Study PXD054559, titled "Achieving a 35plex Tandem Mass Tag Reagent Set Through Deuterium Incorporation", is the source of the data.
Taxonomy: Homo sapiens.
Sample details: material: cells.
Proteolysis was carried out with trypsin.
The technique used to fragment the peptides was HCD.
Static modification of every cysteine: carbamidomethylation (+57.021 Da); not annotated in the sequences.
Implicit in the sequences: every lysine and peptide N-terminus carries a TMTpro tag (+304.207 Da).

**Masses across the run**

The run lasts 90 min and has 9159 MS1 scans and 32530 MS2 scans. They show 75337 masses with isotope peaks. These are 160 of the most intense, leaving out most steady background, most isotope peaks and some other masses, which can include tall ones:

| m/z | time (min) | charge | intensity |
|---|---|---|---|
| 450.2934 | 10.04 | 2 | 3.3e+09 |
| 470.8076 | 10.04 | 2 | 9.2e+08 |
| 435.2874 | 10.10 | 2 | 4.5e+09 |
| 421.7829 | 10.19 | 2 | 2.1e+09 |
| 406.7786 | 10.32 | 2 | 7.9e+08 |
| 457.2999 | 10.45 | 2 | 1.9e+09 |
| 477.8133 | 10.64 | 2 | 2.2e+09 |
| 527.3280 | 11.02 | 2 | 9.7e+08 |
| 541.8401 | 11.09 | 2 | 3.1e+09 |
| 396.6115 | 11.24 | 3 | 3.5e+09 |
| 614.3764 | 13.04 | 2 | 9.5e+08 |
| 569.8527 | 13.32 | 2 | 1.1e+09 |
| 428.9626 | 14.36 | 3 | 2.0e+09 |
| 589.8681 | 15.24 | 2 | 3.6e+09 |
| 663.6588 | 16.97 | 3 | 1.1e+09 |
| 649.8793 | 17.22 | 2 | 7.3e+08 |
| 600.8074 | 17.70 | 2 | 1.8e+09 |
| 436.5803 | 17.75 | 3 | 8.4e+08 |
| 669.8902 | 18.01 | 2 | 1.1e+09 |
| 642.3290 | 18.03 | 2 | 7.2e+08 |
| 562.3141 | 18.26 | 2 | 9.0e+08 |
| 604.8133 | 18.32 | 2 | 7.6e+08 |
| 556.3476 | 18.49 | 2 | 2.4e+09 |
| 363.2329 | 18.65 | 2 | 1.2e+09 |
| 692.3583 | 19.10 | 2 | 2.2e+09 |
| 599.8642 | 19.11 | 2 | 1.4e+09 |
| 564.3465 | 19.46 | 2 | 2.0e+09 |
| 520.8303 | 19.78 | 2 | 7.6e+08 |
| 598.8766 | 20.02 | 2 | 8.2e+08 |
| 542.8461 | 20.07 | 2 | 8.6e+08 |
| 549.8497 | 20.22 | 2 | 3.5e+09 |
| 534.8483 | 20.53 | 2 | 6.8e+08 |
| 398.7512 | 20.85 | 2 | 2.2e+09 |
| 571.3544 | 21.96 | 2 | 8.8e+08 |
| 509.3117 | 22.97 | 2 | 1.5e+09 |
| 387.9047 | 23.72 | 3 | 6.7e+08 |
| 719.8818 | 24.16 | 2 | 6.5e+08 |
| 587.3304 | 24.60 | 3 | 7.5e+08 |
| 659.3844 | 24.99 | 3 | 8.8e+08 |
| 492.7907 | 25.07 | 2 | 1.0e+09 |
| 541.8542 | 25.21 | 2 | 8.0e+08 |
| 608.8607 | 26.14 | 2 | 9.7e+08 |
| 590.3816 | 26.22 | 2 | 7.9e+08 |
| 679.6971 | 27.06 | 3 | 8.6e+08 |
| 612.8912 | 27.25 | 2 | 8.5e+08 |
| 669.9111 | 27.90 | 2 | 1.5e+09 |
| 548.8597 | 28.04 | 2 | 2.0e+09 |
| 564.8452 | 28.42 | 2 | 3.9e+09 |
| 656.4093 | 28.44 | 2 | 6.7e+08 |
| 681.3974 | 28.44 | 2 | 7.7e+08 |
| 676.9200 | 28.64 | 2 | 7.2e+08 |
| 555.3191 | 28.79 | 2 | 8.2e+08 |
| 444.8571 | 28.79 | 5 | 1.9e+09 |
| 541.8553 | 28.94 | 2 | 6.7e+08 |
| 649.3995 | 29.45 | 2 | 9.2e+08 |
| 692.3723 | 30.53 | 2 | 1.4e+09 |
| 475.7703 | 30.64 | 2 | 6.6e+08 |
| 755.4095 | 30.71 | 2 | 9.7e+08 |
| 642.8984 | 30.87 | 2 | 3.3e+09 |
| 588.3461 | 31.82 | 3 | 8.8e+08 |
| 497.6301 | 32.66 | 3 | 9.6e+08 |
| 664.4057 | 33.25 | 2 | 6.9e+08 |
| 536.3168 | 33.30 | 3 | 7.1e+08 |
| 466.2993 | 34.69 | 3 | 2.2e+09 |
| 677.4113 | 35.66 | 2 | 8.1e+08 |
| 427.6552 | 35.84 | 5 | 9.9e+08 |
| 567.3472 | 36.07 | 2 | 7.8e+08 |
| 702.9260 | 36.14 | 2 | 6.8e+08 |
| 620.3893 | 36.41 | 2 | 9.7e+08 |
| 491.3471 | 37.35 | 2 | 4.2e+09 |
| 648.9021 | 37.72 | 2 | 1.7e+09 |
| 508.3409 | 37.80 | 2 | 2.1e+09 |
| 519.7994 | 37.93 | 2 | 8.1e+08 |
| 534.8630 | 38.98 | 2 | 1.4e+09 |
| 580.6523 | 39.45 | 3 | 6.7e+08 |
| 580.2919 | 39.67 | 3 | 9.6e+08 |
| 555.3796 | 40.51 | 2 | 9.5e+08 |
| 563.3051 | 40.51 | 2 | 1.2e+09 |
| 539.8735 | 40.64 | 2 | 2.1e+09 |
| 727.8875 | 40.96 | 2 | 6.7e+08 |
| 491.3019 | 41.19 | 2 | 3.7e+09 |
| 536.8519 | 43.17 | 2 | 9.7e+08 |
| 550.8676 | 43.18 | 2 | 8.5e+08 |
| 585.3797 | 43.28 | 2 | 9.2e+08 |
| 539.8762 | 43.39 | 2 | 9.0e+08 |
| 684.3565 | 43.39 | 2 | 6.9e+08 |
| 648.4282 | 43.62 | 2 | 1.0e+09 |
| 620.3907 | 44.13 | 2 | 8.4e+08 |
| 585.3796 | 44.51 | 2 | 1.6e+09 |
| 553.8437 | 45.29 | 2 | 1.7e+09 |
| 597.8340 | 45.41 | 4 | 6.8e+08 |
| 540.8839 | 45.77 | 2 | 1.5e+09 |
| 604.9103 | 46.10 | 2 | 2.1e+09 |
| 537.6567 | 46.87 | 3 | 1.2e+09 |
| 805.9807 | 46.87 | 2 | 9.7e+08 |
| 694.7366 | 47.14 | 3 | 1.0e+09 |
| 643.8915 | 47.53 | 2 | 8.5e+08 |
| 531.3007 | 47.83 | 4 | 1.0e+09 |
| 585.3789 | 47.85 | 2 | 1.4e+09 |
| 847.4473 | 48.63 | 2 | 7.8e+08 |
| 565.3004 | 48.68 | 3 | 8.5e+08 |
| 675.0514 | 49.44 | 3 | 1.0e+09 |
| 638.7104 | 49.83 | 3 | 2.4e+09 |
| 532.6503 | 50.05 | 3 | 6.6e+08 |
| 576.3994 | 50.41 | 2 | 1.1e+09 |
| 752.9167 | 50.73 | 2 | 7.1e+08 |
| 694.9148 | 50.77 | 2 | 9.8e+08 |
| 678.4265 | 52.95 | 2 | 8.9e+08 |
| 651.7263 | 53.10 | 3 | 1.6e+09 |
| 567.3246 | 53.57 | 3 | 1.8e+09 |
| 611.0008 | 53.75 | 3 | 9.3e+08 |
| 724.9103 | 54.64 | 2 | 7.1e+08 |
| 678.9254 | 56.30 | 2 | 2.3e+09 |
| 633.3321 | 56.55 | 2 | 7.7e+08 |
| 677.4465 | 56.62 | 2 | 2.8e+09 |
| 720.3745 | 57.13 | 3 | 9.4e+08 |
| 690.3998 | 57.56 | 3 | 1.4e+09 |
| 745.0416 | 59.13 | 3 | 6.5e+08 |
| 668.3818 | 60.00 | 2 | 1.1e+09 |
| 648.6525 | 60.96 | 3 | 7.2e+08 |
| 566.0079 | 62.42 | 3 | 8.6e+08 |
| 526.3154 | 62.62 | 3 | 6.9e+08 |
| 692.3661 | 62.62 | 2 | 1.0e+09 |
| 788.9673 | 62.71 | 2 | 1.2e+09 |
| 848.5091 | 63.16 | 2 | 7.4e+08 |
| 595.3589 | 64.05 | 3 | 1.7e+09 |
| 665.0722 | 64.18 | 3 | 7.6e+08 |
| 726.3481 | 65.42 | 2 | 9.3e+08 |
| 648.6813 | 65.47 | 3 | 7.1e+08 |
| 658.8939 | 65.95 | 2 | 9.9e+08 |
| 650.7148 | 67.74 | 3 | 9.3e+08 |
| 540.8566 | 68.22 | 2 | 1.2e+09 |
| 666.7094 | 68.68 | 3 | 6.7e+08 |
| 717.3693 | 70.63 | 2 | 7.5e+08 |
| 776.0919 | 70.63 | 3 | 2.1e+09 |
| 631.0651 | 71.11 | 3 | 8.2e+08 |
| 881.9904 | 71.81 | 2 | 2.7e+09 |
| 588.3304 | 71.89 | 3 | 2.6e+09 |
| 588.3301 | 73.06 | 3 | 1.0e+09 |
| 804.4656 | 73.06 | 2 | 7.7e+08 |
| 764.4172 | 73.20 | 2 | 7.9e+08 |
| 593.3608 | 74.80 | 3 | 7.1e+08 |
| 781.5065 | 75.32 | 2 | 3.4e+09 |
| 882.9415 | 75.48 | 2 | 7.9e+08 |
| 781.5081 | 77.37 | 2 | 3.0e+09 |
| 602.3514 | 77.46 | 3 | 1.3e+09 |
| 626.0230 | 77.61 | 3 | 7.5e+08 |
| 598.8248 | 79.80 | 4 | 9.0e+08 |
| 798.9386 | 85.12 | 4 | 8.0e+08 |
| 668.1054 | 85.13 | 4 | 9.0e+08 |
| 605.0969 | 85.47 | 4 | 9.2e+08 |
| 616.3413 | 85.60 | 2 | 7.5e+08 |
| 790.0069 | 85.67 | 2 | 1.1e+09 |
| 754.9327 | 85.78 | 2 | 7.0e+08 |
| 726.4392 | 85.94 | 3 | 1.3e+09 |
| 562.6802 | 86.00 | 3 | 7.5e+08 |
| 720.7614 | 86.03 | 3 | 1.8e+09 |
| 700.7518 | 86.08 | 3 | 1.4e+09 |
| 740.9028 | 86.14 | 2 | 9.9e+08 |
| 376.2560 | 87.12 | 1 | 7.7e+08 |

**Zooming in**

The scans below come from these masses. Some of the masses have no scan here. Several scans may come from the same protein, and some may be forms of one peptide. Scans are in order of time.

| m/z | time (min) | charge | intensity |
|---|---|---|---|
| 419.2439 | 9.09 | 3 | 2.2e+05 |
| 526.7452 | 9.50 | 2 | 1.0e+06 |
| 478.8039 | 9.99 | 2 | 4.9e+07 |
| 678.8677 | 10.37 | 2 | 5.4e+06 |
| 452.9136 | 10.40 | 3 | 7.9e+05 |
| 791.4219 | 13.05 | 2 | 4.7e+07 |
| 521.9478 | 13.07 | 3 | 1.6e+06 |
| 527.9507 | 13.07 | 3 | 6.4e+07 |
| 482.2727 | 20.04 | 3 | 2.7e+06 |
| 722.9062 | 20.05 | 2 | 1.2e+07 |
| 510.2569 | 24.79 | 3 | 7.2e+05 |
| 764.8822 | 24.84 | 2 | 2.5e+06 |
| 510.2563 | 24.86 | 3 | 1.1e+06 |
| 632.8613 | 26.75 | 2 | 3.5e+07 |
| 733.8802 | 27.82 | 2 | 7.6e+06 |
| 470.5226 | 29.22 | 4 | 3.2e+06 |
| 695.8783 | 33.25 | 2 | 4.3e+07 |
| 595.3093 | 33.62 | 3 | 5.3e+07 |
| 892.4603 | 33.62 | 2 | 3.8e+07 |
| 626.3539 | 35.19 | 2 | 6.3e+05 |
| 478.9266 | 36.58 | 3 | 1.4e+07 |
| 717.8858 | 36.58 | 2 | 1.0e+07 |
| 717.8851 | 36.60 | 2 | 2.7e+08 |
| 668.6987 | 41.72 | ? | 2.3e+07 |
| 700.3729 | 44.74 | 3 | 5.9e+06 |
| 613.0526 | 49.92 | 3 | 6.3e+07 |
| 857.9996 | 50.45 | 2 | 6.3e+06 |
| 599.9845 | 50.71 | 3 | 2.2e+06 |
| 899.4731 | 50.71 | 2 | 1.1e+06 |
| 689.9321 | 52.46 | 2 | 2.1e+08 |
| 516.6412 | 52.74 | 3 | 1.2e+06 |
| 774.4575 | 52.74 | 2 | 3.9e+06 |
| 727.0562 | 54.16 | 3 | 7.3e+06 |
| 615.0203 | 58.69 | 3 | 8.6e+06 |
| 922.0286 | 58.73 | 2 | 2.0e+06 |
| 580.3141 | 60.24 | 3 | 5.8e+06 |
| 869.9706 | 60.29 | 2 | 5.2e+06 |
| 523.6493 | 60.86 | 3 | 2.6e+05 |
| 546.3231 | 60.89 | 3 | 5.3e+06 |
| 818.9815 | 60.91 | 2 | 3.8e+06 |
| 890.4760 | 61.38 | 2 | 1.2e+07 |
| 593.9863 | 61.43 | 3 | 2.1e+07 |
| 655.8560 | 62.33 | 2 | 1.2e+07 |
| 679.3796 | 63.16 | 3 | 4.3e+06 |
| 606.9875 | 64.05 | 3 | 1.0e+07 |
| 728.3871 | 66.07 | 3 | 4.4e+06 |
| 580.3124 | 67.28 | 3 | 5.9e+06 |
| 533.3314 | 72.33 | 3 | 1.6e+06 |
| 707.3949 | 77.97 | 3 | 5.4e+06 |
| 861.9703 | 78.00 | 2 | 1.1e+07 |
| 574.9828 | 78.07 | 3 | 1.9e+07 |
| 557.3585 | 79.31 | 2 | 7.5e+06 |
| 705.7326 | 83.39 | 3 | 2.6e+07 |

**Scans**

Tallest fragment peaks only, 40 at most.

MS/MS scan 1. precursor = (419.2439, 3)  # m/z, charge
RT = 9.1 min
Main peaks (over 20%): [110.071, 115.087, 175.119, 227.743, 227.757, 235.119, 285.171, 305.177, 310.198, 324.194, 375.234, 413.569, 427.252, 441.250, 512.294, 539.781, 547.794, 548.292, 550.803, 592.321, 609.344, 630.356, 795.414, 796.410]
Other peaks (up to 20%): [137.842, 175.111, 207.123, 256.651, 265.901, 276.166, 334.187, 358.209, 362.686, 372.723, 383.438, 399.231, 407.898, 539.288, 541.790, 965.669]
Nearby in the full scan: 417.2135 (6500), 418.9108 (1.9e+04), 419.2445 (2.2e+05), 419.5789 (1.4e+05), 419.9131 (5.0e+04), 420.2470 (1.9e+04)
Suggested sequence: RGEPHVTR [99%]
Matched peaks: 110.071 is imm H, 175.119 is y(1), 207.123 is int. PH-CO, 235.119 is int. PH, 256.651 is y(4)^2+, 276.166 is y(2), 305.177 is y(5)^2+, 324.194 is b(3)^2+, 334.187 is int. PHV, 358.209 is y(3)-NH3, 372.723 is b(4)^2+, 375.234 is y(3), 413.569 is parent-NH3^3+, 441.250 is b(5)^2+, 512.294 is y(4), 592.321 is y(5)-NH3, 609.344 is y(5), 630.356 is b(3)-NH3, 795.414 is y(7)

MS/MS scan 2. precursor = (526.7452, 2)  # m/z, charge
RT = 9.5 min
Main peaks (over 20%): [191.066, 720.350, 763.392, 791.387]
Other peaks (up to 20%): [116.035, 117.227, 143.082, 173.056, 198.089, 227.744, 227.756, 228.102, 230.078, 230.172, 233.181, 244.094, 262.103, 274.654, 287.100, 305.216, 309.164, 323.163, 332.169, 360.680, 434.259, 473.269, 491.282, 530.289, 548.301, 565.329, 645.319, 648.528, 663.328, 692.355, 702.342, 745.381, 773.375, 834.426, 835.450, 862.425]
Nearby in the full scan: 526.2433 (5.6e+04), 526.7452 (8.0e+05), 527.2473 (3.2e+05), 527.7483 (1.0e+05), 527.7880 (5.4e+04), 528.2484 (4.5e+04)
Suggested sequence: EGGDGAAGD [99%]
Matched peaks: 116.035 is y(1)-H2O, 143.082 is int. AA, 173.056 is y(2)-H2O, 191.066 is y(2), 230.078 is int. GGD, 244.094 is y(3)-H2O, 262.103 is y(3), 287.100 is int. GGDG, 305.216 is cleaved tag, 434.259 is b(1), 473.269 is b(2)-H2O, 491.282 is b(2), 530.289 is b(3)-H2O, 548.301 is b(3), 645.319 is b(4)-H2O, 663.328 is b(4), 692.355 is a(5), 702.342 is b(5)-H2O, 720.350 is b(5), 763.392 is a(6), 773.375 is b(6)-H2O, 791.387 is b(6), 834.426 is a(7), 862.425 is b(7)

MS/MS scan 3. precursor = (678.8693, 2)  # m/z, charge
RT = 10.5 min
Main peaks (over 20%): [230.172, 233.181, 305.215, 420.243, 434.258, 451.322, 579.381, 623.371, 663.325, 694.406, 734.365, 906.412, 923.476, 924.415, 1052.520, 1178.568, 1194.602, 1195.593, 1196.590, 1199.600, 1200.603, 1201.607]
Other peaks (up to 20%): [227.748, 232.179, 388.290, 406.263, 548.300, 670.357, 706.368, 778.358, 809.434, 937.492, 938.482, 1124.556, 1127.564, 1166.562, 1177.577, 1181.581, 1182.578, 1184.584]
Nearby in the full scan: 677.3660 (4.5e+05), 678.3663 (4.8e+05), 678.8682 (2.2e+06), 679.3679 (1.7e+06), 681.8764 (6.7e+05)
Suggested sequence: ENGEGDK [98%]
Matched peaks: 305.215 is cleaved tag, 406.263 is a(1), 434.258 is b(1), 451.322 is y(1), 548.300 is b(2), 623.371 is y(3), 670.357 is parent-NH3^2+, 706.368 is a(4), 734.365 is b(4), 809.434 is y(5), 906.412 is b(6), 923.476 is y(6)

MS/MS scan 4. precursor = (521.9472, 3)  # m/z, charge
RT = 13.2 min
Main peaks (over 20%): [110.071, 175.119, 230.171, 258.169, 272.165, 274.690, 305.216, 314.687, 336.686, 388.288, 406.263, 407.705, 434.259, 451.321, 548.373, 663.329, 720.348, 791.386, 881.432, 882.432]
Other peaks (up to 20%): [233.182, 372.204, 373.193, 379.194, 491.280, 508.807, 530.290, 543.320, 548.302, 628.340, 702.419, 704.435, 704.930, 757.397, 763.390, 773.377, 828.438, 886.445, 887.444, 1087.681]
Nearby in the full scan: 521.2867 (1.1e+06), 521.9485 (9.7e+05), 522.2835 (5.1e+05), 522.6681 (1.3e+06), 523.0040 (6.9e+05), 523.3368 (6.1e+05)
Compared with scan 2, this peptide measures about 511.34 Da heavier. The peaks in common include scan 2's b(1), b(2), b(3), b(4), b(5) and b(6). Shifted by that mass: that scan's y(2) to 702.419 (y(4) here).
Suggested sequence: EGGDGAAGD[Dehydrated]PK [90%]
Matched peaks: 274.690 is y(2)^2+, 305.216 is cleaved tag, 314.687 is y(3)-NH3^2+, 406.263 is a(1), 434.259 is b(1), 451.321 is y(1), 491.280 is b(2), 530.290 is b(3)-H2O, 548.302 is b(3), 548.373 is y(2), 663.329 is b(4), 702.419 is y(4), 720.348 is b(5), 763.390 is a(6), 773.377 is b(6)-H2O, 791.386 is b(6)

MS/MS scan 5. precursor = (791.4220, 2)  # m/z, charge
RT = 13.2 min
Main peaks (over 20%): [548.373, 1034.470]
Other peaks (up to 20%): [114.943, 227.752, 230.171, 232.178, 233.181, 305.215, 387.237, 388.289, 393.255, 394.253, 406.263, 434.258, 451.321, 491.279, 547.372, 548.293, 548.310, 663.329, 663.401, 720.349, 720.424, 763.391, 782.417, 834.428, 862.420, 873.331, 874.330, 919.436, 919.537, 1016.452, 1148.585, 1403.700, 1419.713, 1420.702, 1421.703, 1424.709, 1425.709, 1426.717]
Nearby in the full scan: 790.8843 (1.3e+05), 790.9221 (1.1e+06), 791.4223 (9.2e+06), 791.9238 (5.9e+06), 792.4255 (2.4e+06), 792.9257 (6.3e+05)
Compared with scan 4, the neutral mass is about 18.01 Da heavier. Shared peaks include that scan's b(1), b(2), b(4), b(5), y(1) and y(2). Moved by the same mass: scan 4's y(4) to 720.424.
Suggested sequence: EGGDGAAGDPK [99%]
Matched peaks: 305.215 is cleaved tag, 406.263 is a(1), 434.258 is b(1), 451.321 is y(1), 491.279 is b(2), 548.373 is y(2), 663.329 is b(4), 663.401 is y(3), 720.349 is b(5), 720.424 is y(4), 782.417 is parent-H2O^2+, 834.428 is a(7), 862.420 is b(7), 919.436 is b(8), 1016.452 is b(9)-H2O, 1034.470 is b(9), 1148.585 is y(10)

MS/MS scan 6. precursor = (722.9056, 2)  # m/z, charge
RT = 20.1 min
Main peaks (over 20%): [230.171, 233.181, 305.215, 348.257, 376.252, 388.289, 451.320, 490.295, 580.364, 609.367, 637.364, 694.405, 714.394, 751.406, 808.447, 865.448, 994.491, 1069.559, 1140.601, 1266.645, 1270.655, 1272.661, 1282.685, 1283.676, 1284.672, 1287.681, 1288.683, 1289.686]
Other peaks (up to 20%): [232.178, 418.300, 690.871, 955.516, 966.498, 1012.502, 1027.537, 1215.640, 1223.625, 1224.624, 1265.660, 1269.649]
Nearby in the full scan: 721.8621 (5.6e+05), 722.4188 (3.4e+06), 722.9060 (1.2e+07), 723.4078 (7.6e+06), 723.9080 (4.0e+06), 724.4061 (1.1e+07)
Suggested sequence: ANFNNEK [99%]
Matched peaks: 305.215 is cleaved tag, 348.257 is a(1), 376.252 is b(1), 451.320 is y(1), 490.295 is b(2), 580.364 is y(2), 609.367 is a(3), 637.364 is b(3), 694.405 is y(3), 714.394 is parent-NH3^2+, 751.406 is b(4), 808.447 is y(4), 865.448 is b(5), 955.516 is y(5), 966.498 is a(6), 994.491 is b(6), 1069.559 is y(6)

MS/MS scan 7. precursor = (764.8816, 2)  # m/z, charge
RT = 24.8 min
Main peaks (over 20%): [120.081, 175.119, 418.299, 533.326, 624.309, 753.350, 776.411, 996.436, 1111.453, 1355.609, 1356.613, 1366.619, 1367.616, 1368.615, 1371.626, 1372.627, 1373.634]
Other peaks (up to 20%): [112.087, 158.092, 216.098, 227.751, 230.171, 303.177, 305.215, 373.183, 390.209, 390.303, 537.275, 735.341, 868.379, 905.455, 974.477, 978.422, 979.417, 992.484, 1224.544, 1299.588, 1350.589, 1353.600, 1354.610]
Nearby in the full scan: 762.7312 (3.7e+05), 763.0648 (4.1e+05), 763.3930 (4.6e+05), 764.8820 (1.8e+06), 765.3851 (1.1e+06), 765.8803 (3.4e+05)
Suggested sequence: LDQDESFSQR [99%]
Matched peaks: 112.087 is imm R-NH3, 120.081 is imm F, 158.092 is y(1)-NH3, 175.119 is y(1), 216.098 is int. SQ, 303.177 is y(2), 305.215 is cleaved tag, 373.183 is y(3)-NH3, 390.209 is y(3), 390.303 is a(1), 418.299 is b(1), 533.326 is b(2), 537.275 is y(4), 624.309 is y(5), 735.341 is y(6)-H2O, 753.350 is y(6), 776.411 is b(4), 868.379 is y(7), 905.455 is b(5), 974.477 is b(6)-H2O, 978.422 is y(8)-H2O, 979.417 is y(8)-NH3, 992.484 is b(6), 996.436 is y(8), 1111.453 is y(9)

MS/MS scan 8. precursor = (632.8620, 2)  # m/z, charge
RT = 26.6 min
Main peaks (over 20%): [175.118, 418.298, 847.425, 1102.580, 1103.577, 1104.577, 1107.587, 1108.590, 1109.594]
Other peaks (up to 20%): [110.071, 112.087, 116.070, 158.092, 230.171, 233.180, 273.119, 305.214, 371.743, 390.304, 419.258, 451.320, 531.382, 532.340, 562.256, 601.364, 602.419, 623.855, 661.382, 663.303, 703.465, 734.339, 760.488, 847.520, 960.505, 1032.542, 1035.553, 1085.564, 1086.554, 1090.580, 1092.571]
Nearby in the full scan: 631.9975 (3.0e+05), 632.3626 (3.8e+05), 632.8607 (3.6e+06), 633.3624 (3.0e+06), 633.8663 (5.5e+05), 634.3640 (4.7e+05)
Suggested sequence: LLATGSQDR [99%]
Matched peaks: 112.087 is imm R-NH3, 158.092 is y(1)-NH3, 175.118 is y(1), 273.119 is y(2)-NH3, 305.214 is cleaved tag, 390.304 is a(1), 418.298 is b(1), 531.382 is b(2), 562.256 is y(5), 602.419 is b(3), 623.855 is parent-H2O^2+, 663.303 is y(6), 703.465 is b(4), 734.339 is y(7), 760.488 is b(5), 847.425 is y(8), 847.520 is b(6)

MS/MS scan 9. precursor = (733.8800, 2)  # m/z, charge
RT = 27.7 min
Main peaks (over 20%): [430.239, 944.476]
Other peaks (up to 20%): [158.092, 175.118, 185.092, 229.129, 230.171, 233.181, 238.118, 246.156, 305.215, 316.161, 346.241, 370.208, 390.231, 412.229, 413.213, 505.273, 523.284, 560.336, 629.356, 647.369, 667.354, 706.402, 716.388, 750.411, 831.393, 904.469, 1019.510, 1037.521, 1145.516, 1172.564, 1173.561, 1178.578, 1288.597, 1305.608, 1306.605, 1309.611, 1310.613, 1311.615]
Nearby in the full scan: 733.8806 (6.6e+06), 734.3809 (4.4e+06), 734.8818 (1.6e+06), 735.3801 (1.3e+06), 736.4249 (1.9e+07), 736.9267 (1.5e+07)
Suggested sequence: W[Dioxidation]INATDPSAR [90%]
Matched peaks: 158.092 is y(1)-NH3, 175.118 is y(1), 185.092 is int. PS, 229.129 is y(2)-NH3, 246.156 is y(2), 305.215 is cleaved tag, 316.161 is y(3)-NH3, 412.229 is y(4)-H2O, 413.213 is y(4)-NH3, 430.239 is y(4), 523.284 is b(1), 750.411 is b(3), 831.393 is y(8), 944.476 is y(9), 1019.510 is b(6)-H2O, 1037.521 is b(6)

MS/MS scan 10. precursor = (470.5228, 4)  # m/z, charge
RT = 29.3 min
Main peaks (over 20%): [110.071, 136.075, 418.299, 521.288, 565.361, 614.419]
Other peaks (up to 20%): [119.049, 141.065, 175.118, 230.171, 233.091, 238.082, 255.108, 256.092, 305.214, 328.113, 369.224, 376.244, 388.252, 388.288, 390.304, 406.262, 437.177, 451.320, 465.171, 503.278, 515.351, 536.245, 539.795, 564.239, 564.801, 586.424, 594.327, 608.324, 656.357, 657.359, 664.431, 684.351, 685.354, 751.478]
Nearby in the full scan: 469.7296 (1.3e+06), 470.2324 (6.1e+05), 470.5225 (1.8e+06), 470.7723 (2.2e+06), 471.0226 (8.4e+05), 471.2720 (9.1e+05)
Suggested sequence: IPVHPN[Deamidated]DHVNK [95%]
Matched peaks: 110.071 is imm H, 305.214 is cleaved tag, 328.113 is int. PN[Deamidated]D, 376.244 is b(4)^2+, 390.304 is a(1), 418.299 is b(1), 451.320 is y(1), 465.171 is int. HPN[Deamidated]D, 515.351 is b(2), 539.795 is b(7)^2+, 564.239 is int. PN[Deamidated]DHV, 564.801 is y(7)^2+, 565.361 is y(2), 586.424 is a(3), 608.324 is b(8)^2+, 614.419 is b(3), 664.431 is y(3), 751.478 is b(4)

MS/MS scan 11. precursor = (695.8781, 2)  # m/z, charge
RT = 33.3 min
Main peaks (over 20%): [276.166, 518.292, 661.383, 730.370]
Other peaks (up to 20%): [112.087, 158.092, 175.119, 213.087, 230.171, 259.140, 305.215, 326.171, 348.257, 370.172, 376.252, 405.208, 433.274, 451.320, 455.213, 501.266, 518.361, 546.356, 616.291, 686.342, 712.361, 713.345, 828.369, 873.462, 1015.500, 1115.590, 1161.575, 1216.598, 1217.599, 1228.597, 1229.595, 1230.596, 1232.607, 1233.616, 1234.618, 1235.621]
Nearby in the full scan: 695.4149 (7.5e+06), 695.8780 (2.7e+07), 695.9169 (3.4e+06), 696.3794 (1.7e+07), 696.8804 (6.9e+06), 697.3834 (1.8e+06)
Suggested sequence: AGLDPDLETR [99%]
Matched peaks: 112.087 is imm R-NH3, 158.092 is y(1)-NH3, 175.119 is y(1), 213.087 is int. DP, 259.140 is y(2)-NH3, 276.166 is y(2), 305.215 is cleaved tag, 326.171 is int. LDP, 348.257 is a(1), 376.252 is b(1), 405.208 is y(3), 433.274 is b(2), 455.213 is int. PDLE, 501.266 is y(4)-NH3, 518.292 is y(4), 518.361 is a(3), 546.356 is b(3), 616.291 is y(5)-NH3, 661.383 is b(4), 712.361 is y(6)-H2O, 713.345 is y(6)-NH3, 730.370 is y(6), 828.369 is y(7)-NH3, 873.462 is b(6), 1015.500 is y(9), 1115.590 is b(8)

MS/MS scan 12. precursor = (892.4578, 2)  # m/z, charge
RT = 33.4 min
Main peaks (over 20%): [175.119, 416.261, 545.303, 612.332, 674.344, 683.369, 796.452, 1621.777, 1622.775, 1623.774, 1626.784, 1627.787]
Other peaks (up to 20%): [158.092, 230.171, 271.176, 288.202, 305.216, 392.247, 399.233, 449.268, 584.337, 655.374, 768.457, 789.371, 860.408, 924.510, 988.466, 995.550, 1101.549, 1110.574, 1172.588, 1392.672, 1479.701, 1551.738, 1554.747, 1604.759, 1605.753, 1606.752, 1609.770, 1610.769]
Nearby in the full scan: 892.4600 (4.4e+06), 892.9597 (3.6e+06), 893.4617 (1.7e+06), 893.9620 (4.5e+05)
Suggested sequence: SGYAIQADEEQLR [99%]
Matched peaks: 158.092 is y(1)-NH3, 175.119 is y(1), 271.176 is y(2)-NH3, 288.202 is y(2), 305.216 is cleaved tag, 392.247 is b(1), 399.233 is y(3)-NH3, 416.261 is y(3), 449.268 is b(2), 545.303 is y(4), 584.337 is a(3), 612.332 is b(3), 655.374 is a(4), 674.344 is y(5), 683.369 is b(4), 768.457 is a(5), 789.371 is y(6), 796.452 is b(5), 860.408 is y(7), 924.510 is b(6), 988.466 is y(8), 995.550 is b(7), 1101.549 is y(9), 1110.574 is b(8), 1172.588 is y(10), 1392.672 is y(12), 1479.701 is b(11)-NH3

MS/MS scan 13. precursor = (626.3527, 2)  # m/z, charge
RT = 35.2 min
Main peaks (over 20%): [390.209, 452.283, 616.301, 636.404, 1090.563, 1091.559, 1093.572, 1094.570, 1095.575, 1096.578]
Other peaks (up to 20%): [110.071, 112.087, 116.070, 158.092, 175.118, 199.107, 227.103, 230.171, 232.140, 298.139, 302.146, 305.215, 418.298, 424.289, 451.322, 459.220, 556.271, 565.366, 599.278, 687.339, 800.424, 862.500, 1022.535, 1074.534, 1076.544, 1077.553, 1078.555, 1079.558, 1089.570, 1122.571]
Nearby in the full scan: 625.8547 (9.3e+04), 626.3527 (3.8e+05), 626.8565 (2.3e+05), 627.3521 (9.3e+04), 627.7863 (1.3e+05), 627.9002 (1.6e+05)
Suggested sequence: FLAPEASGR [99%]
Matched peaks: 112.087 is imm R-NH3, 158.092 is y(1)-NH3, 175.118 is y(1), 232.140 is y(2), 298.139 is int. APE, 302.146 is y(3)-NH3, 305.215 is cleaved tag, 390.209 is y(4), 424.289 is a(1), 452.283 is b(1), 565.366 is b(2), 599.278 is y(6)-NH3, 616.301 is y(6), 636.404 is b(3), 687.339 is y(7), 800.424 is y(8), 862.500 is b(5)

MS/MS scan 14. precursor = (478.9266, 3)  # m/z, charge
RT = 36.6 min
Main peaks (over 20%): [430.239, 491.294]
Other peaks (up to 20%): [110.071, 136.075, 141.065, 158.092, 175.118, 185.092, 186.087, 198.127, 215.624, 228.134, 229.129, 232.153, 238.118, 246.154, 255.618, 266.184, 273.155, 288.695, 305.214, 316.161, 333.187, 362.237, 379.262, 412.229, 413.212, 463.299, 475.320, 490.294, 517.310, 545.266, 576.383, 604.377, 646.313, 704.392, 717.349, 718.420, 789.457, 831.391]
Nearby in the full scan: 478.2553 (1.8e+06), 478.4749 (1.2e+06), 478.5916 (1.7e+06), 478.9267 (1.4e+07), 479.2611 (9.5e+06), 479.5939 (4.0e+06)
Relative to scan 9, the neutral mass is about 31.99 Da lighter. Shared peaks include scan 9's y(1), y(2), y(4) and y(8). Moved by the same mass: scan 9's b(1) to 491.294, b(3) to 718.420.
Suggested sequence: WINATDPSAR [99%]
Matched peaks: 158.092 is y(1)-NH3, 175.118 is y(1), 185.092 is int. PS, 186.087 is int. NA, 215.624 is y(4)^2+, 228.134 is int. IN, 229.129 is y(2)-NH3, 246.154 is y(2), 305.214 is cleaved tag, 316.161 is y(3)-NH3, 333.187 is y(3), 412.229 is y(4)-H2O, 413.212 is y(4)-NH3, 430.239 is y(4), 463.299 is a(1), 491.294 is b(1), 545.266 is y(5), 576.383 is a(2), 604.377 is b(2), 646.313 is y(6), 717.349 is y(7), 718.420 is b(3), 789.457 is b(4), 831.391 is y(8)

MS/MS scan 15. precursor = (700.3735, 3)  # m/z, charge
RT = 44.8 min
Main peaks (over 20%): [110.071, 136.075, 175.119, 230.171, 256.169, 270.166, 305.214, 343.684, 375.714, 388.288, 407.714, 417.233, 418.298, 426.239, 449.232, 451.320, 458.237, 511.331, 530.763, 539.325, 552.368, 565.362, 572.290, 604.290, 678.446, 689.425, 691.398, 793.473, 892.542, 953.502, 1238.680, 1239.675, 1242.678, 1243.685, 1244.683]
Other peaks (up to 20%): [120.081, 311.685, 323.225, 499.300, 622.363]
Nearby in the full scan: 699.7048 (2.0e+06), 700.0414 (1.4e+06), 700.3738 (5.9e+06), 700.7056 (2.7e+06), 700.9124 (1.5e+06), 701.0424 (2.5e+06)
Suggested sequence: PHM[Oxidation]QTYEVDLNK [99%]
Matched peaks: 110.071 is imm H, 136.075 is imm Y, 270.166 is b(2)^2+, 305.214 is cleaved tag, 343.684 is b(3)^2+, 407.714 is b(4)^2+, 449.232 is b(5)-H2O^2+, 451.320 is y(1), 458.237 is b(5)^2+, 511.331 is a(2), 530.763 is b(6)-H2O^2+, 539.325 is b(2), 565.362 is y(2), 604.290 is b(7)^2+, 622.363 is b(3)-CH4SO, 678.446 is y(3), 793.473 is y(4), 892.542 is y(5)

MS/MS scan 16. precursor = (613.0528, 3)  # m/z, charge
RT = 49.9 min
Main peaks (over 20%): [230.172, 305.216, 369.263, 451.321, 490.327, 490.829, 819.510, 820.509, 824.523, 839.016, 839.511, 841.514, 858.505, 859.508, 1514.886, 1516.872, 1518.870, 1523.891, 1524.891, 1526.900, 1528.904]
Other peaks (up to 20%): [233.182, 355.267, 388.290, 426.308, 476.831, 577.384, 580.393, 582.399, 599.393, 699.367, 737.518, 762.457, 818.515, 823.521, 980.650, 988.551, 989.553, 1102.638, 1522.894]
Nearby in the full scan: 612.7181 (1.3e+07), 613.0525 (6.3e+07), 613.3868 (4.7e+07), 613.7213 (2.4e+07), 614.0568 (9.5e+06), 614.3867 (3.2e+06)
Suggested sequence: KIEPFYK [85%]
Matched peaks: 305.216 is cleaved tag, 369.263 is b(1)^2+, 451.321 is y(1), 490.327 is b(3)^2+, 737.518 is b(1), 858.505 is y(4)

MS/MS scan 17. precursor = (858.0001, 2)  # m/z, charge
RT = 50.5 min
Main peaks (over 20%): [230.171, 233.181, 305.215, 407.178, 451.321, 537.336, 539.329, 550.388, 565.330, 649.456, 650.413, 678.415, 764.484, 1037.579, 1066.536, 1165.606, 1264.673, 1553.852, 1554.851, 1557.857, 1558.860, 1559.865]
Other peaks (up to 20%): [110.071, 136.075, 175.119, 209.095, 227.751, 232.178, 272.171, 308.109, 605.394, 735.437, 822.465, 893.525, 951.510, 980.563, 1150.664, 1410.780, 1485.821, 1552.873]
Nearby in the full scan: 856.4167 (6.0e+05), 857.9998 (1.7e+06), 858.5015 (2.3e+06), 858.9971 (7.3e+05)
Suggested sequence: PYLGSEDVVK [99%]
Matched peaks: 136.075 is imm Y, 305.215 is cleaved tag, 451.321 is y(1), 537.336 is a(2), 550.388 is y(2), 565.330 is b(2), 649.456 is y(3), 678.415 is b(3), 735.437 is b(4), 764.484 is y(4), 822.465 is b(5), 893.525 is y(5), 951.510 is b(6), 980.563 is y(6), 1037.579 is y(7), 1066.536 is b(7), 1150.664 is y(8), 1165.606 is b(8), 1264.673 is b(9)

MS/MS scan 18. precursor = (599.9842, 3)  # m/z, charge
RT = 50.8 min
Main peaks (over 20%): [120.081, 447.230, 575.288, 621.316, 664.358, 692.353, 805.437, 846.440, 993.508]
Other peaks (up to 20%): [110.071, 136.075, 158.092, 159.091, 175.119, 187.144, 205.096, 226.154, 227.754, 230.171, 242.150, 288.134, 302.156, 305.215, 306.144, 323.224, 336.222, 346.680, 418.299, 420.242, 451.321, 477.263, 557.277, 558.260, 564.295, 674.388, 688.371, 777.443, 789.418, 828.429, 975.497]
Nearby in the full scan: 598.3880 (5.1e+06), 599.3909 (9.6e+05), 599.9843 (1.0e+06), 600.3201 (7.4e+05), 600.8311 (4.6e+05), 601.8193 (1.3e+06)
Suggested sequence: DGSGALFGTLQGNTR [99%]
Matched peaks: 120.081 is imm F, 158.092 is y(1)-NH3, 175.119 is y(1), 205.096 is int. FG, 242.150 is int. LQ, 288.134 is int. FGT-H2O, 305.215 is cleaved tag, 306.144 is int. FGT, 420.242 is b(1), 447.230 is y(4), 477.263 is b(2), 557.277 is y(5)-H2O, 558.260 is y(5)-NH3, 564.295 is b(3), 575.288 is y(5), 621.316 is b(4), 664.358 is a(5), 688.371 is y(6), 692.353 is b(5), 777.443 is a(6), 789.418 is y(7), 805.437 is b(6), 828.429 is y(8)-H2O, 846.440 is y(8), 975.497 is y(9)-H2O, 993.508 is y(9)

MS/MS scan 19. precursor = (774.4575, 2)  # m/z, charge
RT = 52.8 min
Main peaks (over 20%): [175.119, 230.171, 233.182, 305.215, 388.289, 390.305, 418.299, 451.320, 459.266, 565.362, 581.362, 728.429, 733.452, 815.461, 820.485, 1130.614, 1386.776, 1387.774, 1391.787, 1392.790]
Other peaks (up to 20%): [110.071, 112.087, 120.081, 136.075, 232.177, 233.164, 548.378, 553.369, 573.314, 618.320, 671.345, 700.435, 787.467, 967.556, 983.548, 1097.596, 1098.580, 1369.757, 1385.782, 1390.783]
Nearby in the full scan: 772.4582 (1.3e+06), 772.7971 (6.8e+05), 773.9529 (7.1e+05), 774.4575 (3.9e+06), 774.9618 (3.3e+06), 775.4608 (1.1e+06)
Suggested sequence: IYFSPANK [99%]
Matched peaks: 120.081 is imm F, 136.075 is imm Y, 305.215 is cleaved tag, 390.305 is a(1), 418.299 is b(1), 451.320 is y(1), 553.369 is a(2), 565.362 is y(2), 581.362 is b(2), 700.435 is a(3), 728.429 is b(3), 733.452 is y(4), 787.467 is a(4), 815.461 is b(4), 820.485 is y(5), 967.556 is y(6), 983.548 is b(6), 1097.596 is b(7), 1130.614 is y(7)

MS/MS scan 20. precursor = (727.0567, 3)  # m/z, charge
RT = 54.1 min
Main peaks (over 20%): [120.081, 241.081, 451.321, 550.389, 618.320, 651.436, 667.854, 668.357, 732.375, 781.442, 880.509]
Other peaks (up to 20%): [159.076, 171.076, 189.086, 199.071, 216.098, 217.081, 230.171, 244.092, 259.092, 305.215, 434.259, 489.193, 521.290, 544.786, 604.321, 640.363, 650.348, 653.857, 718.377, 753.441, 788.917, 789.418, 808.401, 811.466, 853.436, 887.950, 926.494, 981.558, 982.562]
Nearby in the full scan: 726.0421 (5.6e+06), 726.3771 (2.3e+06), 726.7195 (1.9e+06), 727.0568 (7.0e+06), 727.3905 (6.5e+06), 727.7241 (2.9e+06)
Suggested sequence: ESFLVTGSQDCTVK [99%]
Matched peaks: 120.081 is imm F, 159.076 is int. TG, 216.098 is int. SQ, 244.092 is int. QD, 305.215 is cleaved tag, 434.259 is b(1), 451.321 is y(1), 521.290 is b(2), 550.389 is y(2), 640.363 is a(3), 650.348 is b(3)-H2O, 651.436 is y(3), 668.357 is b(3), 753.441 is a(4), 781.442 is b(4), 811.466 is y(4), 880.509 is b(5), 926.494 is y(5), 981.558 is b(6), 982.562 is b(6) 13C

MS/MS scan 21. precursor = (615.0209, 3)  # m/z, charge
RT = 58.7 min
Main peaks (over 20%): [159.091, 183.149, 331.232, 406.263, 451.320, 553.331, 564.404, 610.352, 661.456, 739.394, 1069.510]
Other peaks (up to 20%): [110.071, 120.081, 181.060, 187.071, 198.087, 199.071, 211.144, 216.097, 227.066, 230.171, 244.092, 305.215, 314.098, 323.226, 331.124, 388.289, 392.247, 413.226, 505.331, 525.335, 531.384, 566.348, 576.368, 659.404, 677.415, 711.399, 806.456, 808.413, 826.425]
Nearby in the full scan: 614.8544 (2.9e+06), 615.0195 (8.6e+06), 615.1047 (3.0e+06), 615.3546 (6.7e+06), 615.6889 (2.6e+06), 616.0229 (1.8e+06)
Suggested sequence: TFGESQDLPLK [99%]
Matched peaks: 120.081 is imm F, 183.149 is int. LP-CO, 187.071 is int. GE, 198.087 is int. SQ-H2O, 211.144 is int. LP, 216.097 is int. SQ, 244.092 is int. QD, 305.215 is cleaved tag, 331.124 is int. SQD, 331.232 is y(3)^2+, 406.263 is b(1), 451.320 is y(1), 525.335 is a(2), 553.331 is b(2), 564.404 is y(2), 610.352 is b(3), 661.456 is y(3), 711.399 is a(4), 739.394 is b(4), 808.413 is b(5)-H2O, 826.425 is b(5), 1069.510 is b(7)

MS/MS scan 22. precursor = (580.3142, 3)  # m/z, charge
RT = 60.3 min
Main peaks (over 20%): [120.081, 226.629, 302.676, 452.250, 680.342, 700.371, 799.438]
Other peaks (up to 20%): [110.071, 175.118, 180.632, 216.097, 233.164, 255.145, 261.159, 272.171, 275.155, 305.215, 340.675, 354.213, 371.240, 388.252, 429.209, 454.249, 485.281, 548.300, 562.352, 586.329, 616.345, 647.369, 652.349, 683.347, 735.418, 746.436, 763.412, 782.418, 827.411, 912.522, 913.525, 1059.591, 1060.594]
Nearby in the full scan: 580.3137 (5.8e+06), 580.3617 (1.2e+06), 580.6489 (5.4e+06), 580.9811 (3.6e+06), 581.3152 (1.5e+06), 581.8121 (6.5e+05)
Suggested sequence: M[Oxidation]PMFIVNTNVPR [99%]
Matched peaks: 120.081 is imm F, 175.118 is y(1), 216.097 is int. NT, 233.164 is int. FI-CO, 255.145 is y(2)-NH3, 261.159 is int. FI, 272.171 is y(2), 305.215 is cleaved tag, 354.213 is y(3)-NH3, 371.240 is y(3), 429.209 is int. VNTN, 452.250 is b(1), 485.281 is y(4), 586.329 is y(5), 616.345 is b(3)-CH4SO, 652.349 is a(3), 680.342 is b(3), 683.347 is y(6)-NH3, 700.371 is y(6), 763.412 is b(4)-CH4SO, 782.418 is y(7)-NH3, 799.438 is y(7), 827.411 is b(4), 912.522 is y(8), 913.525 is y(8) 13C, 1059.591 is y(9)

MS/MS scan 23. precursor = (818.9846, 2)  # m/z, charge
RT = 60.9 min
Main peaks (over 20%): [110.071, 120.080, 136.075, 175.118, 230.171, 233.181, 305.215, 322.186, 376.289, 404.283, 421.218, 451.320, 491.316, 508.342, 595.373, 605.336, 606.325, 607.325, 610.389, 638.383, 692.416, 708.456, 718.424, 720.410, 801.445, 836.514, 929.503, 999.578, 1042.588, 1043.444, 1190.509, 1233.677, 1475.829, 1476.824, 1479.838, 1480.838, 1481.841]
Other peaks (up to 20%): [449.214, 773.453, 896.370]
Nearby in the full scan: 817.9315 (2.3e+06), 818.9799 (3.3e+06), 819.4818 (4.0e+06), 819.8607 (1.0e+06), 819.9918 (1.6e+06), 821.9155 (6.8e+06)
Suggested sequence: VSFYQLSGK [99%]
Matched peaks: 120.080 is imm F, 136.075 is imm Y, 305.215 is cleaved tag, 376.289 is a(1), 404.283 is b(1), 451.320 is y(1), 491.316 is b(2), 508.342 is y(2), 595.373 is y(3), 610.389 is a(3), 638.383 is b(3), 708.456 is y(4), 773.453 is a(4), 801.445 is b(4), 836.514 is y(5), 929.503 is b(5), 999.578 is y(6), 1042.588 is b(6), 1233.677 is y(8)

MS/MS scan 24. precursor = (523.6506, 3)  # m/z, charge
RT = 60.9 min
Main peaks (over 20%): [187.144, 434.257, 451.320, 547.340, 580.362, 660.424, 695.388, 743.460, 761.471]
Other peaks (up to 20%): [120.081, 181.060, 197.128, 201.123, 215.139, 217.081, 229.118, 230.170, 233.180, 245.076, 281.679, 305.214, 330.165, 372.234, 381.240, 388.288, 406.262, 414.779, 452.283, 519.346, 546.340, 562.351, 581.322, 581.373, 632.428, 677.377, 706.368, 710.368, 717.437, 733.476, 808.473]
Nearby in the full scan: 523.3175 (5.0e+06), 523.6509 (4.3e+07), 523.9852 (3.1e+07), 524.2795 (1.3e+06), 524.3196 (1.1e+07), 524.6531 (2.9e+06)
Suggested sequence: ELLTLDEK [99%]
Matched peaks: 187.144 is int. LT-CO, 197.128 is int. LT-H2O, 201.123 is int. LD-CO, 215.139 is int. LT, 217.081 is int. DE-CO, 229.118 is int. LD, 245.076 is int. DE, 281.679 is y(2)-H2O^2+, 305.214 is cleaved tag, 330.165 is int. TLD, 406.262 is a(1), 434.257 is b(1), 451.320 is y(1), 519.346 is a(2), 547.340 is b(2), 562.351 is y(2)-H2O, 580.362 is y(2), 632.428 is a(3), 660.424 is b(3), 677.377 is y(3)-H2O, 695.388 is y(3), 733.476 is a(4), 743.460 is b(4)-H2O, 761.471 is b(4), 808.473 is y(4)

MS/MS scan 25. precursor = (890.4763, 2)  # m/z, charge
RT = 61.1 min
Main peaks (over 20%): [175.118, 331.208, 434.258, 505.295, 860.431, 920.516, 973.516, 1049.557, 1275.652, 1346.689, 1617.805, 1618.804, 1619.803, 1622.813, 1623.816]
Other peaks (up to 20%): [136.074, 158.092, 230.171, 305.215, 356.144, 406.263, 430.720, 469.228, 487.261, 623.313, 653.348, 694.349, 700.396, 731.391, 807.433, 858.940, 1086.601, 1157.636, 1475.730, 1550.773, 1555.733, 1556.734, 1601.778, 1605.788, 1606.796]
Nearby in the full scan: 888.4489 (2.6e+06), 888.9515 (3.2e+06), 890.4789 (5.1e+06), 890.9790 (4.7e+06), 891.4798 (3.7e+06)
Suggested sequence: EAPEELLAYEGVR [99%]
Matched peaks: 136.074 is imm Y, 158.092 is y(1)-NH3, 175.118 is y(1), 305.215 is cleaved tag, 331.208 is y(3), 356.144 is int. PEE, 406.263 is a(1), 434.258 is b(1), 469.228 is int. PEEL, 505.295 is b(2), 623.313 is y(5), 653.348 is int. PEELLA, 694.349 is y(6), 731.391 is b(4), 807.433 is y(7), 860.431 is b(5), 920.516 is y(8), 973.516 is b(6), 1049.557 is y(9), 1086.601 is b(7), 1157.636 is b(8), 1275.652 is y(11), 1346.689 is y(12)

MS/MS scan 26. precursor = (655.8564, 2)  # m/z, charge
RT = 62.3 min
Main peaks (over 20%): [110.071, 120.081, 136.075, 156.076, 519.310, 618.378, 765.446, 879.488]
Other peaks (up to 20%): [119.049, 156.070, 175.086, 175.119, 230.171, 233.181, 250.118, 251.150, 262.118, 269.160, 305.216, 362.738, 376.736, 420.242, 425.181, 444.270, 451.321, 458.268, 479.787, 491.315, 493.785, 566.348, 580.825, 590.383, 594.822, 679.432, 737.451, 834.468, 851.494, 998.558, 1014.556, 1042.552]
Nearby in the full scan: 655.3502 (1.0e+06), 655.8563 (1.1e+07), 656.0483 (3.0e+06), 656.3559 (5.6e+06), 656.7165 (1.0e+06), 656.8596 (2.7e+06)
Suggested sequence: DVVFNYLH [99%]
Matched peaks: 110.071 is imm H, 120.081 is imm F, 136.075 is imm Y, 156.076 is y(1), 251.150 is y(2)-H2O, 262.118 is int. FN, 269.160 is y(2), 305.216 is cleaved tag, 420.242 is b(1), 425.181 is int. FNY, 491.315 is a(2), 519.310 is b(2), 590.383 is a(3), 618.378 is b(3), 737.451 is a(4), 765.446 is b(4), 851.494 is a(5), 879.488 is b(5), 1014.556 is a(6), 1042.552 is b(6)

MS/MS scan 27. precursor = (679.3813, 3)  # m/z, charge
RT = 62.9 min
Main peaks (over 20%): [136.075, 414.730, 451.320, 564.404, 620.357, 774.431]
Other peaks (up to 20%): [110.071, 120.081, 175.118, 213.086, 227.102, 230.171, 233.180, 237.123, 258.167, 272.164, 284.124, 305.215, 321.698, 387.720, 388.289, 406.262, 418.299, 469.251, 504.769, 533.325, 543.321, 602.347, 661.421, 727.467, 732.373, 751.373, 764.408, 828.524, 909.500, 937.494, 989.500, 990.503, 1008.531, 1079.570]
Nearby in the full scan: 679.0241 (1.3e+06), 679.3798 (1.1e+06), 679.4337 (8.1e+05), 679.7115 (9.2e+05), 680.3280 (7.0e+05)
Suggested sequence: LDSPGYAAETYLK [99%]
Matched peaks: 136.075 is imm Y, 305.215 is cleaved tag, 418.299 is b(1), 451.320 is y(1), 533.325 is b(2), 564.404 is y(2), 602.347 is b(3)-H2O, 620.357 is b(3), 727.467 is y(3), 774.431 is b(5), 909.500 is a(6), 937.494 is b(6), 1008.531 is b(7), 1079.570 is b(8)

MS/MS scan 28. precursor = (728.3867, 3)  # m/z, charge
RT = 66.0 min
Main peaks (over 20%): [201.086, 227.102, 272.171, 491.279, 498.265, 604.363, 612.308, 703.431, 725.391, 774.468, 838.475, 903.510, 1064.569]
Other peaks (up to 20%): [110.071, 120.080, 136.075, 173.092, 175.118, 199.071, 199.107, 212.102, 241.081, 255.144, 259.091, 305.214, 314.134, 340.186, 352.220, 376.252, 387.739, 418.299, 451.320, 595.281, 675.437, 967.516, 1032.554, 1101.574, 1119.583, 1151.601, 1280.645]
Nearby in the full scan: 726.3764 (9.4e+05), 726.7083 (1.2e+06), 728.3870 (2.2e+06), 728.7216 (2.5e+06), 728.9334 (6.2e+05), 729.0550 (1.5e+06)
Suggested sequence: ADLVAEESPELLNPEPR [99%]
Matched peaks: 173.092 is int. AE-CO, 175.118 is y(1), 199.107 is int. PE-CO, 201.086 is int. AE, 212.102 is int. NP, 227.102 is int. PE, 241.081 is int. EE-H2O, 255.144 is y(2)-NH3, 259.091 is int. EE, 272.171 is y(2), 305.214 is cleaved tag, 314.134 is int. ESP, 340.186 is int. PEL, 376.252 is b(1), 491.279 is b(2), 498.265 is y(4), 595.281 is y(5)-NH3, 604.363 is b(3), 612.308 is y(5), 675.437 is a(4), 703.431 is b(4), 725.391 is y(6), 774.468 is b(5), 838.475 is y(7), 903.510 is b(6), 967.516 is y(8), 1032.554 is b(7), 1064.569 is y(9), 1101.574 is b(8)-H2O, 1119.583 is b(8), 1151.601 is y(10), 1280.645 is y(11)

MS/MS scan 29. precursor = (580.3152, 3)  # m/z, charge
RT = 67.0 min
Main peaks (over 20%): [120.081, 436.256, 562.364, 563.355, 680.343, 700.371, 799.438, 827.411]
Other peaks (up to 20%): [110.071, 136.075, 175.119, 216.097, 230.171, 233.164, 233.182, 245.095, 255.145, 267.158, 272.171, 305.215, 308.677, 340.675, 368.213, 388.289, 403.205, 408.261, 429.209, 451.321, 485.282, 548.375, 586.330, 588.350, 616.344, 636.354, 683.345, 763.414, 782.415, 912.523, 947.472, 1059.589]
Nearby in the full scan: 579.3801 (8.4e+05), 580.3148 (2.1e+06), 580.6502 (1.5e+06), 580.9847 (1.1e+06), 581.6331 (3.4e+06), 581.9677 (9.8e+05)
The same precursor as scan 22, but 7 min later. A modification may sit on another residue here, which would move the fragments between the two sites. Shared peaks include scan 22's y(1), y(2), y(4), y(5), y(6), y(7), y(8) and y(9).
Suggested sequence: MPM[Oxidation]FIVNTNVPR [99%]
Matched peaks: 120.081 is imm F, 175.119 is y(1), 216.097 is int. NT, 245.095 is int. PM[Oxidation], 255.145 is y(2)-NH3, 272.171 is y(2), 305.215 is cleaved tag, 408.261 is a(1), 429.209 is int. VNTN, 436.256 is b(1), 485.282 is y(4), 586.330 is y(5), 616.344 is b(3)-CH4SO, 680.343 is b(3), 683.345 is y(6)-NH3, 700.371 is y(6), 763.414 is b(4)-CH4SO, 782.415 is y(7)-NH3, 799.438 is y(7), 827.411 is b(4), 912.523 is y(8), 1059.589 is y(9)

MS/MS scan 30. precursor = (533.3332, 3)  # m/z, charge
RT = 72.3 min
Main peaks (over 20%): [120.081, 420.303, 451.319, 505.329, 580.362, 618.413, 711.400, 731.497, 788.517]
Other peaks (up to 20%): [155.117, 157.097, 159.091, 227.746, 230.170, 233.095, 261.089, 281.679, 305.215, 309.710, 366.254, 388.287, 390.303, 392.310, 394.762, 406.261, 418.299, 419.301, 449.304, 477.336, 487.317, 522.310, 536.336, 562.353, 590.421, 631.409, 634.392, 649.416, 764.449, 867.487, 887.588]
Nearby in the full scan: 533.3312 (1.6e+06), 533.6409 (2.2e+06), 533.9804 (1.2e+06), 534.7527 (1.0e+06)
Suggested sequence: TVLLGVMEK [99%]
Matched peaks: 157.097 is int. GV, 233.095 is int. ME-CO, 261.089 is int. ME, 281.679 is y(2)-H2O^2+, 305.215 is cleaved tag, 406.261 is b(1), 451.319 is y(1), 477.336 is a(2), 487.317 is b(2)-H2O, 505.329 is b(2), 562.353 is y(2)-H2O, 580.362 is y(2), 590.421 is a(3), 618.413 is b(3), 711.400 is y(3), 731.497 is b(4), 788.517 is b(5), 867.487 is y(5), 887.588 is b(6)

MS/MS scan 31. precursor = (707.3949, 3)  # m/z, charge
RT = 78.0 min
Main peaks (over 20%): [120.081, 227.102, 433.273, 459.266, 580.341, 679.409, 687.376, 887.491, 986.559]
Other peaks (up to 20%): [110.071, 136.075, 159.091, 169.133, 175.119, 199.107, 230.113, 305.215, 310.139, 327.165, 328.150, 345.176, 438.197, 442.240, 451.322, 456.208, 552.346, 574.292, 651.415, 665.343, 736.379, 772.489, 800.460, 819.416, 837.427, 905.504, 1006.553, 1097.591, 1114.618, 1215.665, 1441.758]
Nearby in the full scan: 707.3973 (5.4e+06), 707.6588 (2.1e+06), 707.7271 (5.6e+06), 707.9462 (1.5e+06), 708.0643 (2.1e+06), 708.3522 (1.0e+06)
Suggested sequence: QFVPETQVSLLDNGLR [99%]
Matched peaks: 120.081 is imm F, 175.119 is y(1), 199.107 is int. PE-CO, 227.102 is int. PE, 230.113 is int. TQ, 305.215 is cleaved tag, 310.139 is int. PET-H2O, 328.150 is int. PET, 433.273 is b(1), 442.240 is y(4)-NH3, 456.208 is int. PETQ, 459.266 is y(4), 552.346 is a(2), 574.292 is y(5), 580.341 is b(2), 651.415 is a(3), 679.409 is b(3), 687.376 is y(6), 800.460 is y(7), 887.491 is y(8), 905.504 is b(5), 986.559 is y(9), 1006.553 is b(6), 1097.591 is y(10)-NH3, 1114.618 is y(10), 1215.665 is y(11), 1441.758 is y(13)

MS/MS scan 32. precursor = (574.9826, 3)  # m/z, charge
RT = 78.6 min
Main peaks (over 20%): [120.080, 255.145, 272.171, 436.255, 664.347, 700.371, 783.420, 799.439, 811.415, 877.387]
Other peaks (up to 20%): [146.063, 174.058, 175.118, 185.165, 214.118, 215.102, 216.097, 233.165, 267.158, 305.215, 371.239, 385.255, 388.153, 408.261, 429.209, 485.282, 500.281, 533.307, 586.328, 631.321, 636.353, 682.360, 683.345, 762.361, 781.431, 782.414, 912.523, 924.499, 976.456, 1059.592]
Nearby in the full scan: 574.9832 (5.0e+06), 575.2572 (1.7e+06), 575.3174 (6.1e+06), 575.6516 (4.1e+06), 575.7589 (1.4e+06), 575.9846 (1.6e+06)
Compared with scan 22, the neutral mass is about 15.99 Da lighter. Recurring here: scan 22's y(2), y(3), y(4), y(5), y(6), y(7), y(8) and y(9). Moved by the same mass: scan 22's b(1) to 436.255, b(3) to 664.347, b(4) to 811.415.
Suggested sequence: MPMFIVNTNVPR [99%]
Matched peaks: 120.080 is imm F, 175.118 is y(1), 214.118 is int. VN, 216.097 is int. NT, 255.145 is y(2)-NH3, 272.171 is y(2), 305.215 is cleaved tag, 371.239 is y(3), 408.261 is a(1), 429.209 is int. VNTN, 436.255 is b(1), 485.282 is y(4), 533.307 is b(2), 586.328 is y(5), 636.353 is a(3), 664.347 is b(3), 682.360 is y(6)-H2O, 683.345 is y(6)-NH3, 700.371 is y(6), 781.431 is y(7)-H2O, 782.414 is y(7)-NH3, 783.420 is a(4), 799.439 is y(7), 811.415 is b(4), 912.523 is y(8), 924.499 is b(5), 1059.592 is y(9)

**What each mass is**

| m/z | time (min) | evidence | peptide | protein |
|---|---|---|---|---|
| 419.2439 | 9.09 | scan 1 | RGEPHVTR | PPP2CA (or a close relative) |
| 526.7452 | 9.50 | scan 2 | EGGDGAAGD | PDAP1 |
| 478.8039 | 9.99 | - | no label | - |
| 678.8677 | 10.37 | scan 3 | ENGEGDK | KIF21A |
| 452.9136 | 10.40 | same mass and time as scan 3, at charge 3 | ENGEGDK | KIF21A |
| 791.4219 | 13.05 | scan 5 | EGGDGAAGDPK | PDAP1 |
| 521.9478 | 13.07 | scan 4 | EGGDGAAGD[Dehydrated]PK | PDAP1 |
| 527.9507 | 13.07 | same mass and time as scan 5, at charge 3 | EGGDGAAGDPK | PDAP1 |
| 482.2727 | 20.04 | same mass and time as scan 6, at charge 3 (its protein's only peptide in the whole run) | ANFNNEK | ACYP1 (rests on one peptide) |
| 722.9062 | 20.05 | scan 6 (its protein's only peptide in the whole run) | ANFNNEK | ACYP1 (rests on one peptide) |
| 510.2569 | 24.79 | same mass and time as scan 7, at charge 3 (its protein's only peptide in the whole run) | LDQDESFSQR | APAF1 (rests on one peptide) |
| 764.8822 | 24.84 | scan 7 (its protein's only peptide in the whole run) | LDQDESFSQR | APAF1 (rests on one peptide) |
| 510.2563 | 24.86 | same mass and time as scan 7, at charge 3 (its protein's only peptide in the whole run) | LDQDESFSQR | APAF1 (rests on one peptide) |
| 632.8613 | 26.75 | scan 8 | LLATGSQDR | TBL3 |
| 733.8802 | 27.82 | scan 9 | W[Dioxidation]INATDPSAR | ASNS |
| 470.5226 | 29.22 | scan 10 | IPVHPN[Deamidated]DHVNK | FH |
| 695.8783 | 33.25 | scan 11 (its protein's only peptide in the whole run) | AGLDPDLETR | AARS2 (rests on one peptide) |
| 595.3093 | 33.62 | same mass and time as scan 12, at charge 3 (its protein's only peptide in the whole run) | SGYAIQADEEQLR | NUP54 (rests on one peptide) |
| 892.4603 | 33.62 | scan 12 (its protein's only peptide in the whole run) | SGYAIQADEEQLR | NUP54 (rests on one peptide) |
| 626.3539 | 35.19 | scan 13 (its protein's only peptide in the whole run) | FLAPEASGR | CEP85L (rests on one peptide) |
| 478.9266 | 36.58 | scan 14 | WINATDPSAR | ASNS |
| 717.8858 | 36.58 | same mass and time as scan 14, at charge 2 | WINATDPSAR | ASNS |
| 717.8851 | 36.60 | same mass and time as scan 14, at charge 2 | WINATDPSAR | ASNS |
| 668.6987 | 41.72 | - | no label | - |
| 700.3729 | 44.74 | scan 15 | PHM[Oxidation]QTYEVDLNK | SDHB |
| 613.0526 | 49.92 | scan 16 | KIEPFYK | TBL3 |
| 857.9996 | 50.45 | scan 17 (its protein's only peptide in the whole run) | PYLGSEDVVK | AP4B1 (rests on one peptide) |
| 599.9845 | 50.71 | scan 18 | DGSGALFGTLQGNTR | ETF1 |
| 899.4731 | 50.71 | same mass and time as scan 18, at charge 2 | DGSGALFGTLQGNTR | ETF1 |
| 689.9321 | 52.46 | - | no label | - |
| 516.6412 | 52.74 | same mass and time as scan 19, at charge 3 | IYFSPANK | PDIA3 |
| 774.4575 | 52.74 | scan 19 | IYFSPANK | PDIA3 |
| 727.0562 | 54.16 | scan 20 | ESFLVTGSQDCTVK | TBL3 |
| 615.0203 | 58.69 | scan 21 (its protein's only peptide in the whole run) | TFGESQDLPLK | BACH1 (rests on one peptide) |
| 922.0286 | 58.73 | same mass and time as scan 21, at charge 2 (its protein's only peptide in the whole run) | TFGESQDLPLK | BACH1 (rests on one peptide) |
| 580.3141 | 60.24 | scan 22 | M[Oxidation]PMFIVNTNVPR | MIF |
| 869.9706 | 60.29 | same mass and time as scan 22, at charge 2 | M[Oxidation]PMFIVNTNVPR | MIF |
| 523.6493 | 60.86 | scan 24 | ELLTLDEK | RPS9 |
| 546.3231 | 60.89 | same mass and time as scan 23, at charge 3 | VSFYQLSGK | IFT122 |
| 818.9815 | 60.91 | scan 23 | VSFYQLSGK | IFT122 |
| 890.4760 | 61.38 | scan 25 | EAPEELLAYEGVR | TBL3 |
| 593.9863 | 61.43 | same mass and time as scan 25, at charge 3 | EAPEELLAYEGVR | TBL3 |
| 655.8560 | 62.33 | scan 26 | DVVFNYLH | UQCRC1 |
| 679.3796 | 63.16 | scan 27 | LDSPGYAAETYLK | IFT122 |
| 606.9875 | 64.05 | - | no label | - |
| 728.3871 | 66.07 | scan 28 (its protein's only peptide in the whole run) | ADLVAEESPELLNPEPR | SLC39A4 (rests on one peptide) |
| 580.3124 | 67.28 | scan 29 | MPM[Oxidation]FIVNTNVPR | MIF |
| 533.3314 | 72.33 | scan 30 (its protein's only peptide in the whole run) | TVLLGVMEK | KIAA1549 (rests on one peptide) |
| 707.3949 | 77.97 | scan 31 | QFVPETQVSLLDNGLR | UQCRC1 |
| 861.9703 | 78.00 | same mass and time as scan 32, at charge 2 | MPMFIVNTNVPR | MIF |
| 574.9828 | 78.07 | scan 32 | MPMFIVNTNVPR | MIF |
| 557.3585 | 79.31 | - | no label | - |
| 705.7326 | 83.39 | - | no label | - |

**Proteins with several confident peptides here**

- Scans 2, 4 and 5: 2 peptides of 28 kDa heat- and acid-stable phosphoprotein (PDAP1, Q13442). These scans cover residues 42-52 of its 181 residues.
- Scans 8, 16, 20 and 25: 4 peptides of Transducin beta-like protein 3 (TBL3, Q12788). These scans cover residues 20-26, 434-447, 493-501 and 742-754 of its 808 residues.
- Scans 23 and 27: 2 peptides of Intraflagellar transport protein 122 homolog (IFT122, Q9HBG6). These scans cover residues 263-271 and 818-830 of its 1241 residues.
- Scans 26 and 31: 2 peptides of Cytochrome b-c1 complex subunit 1, mitochondrial (UQCRC1, P31930). These scans cover residues 43-58 and 181-188 of its 480 residues.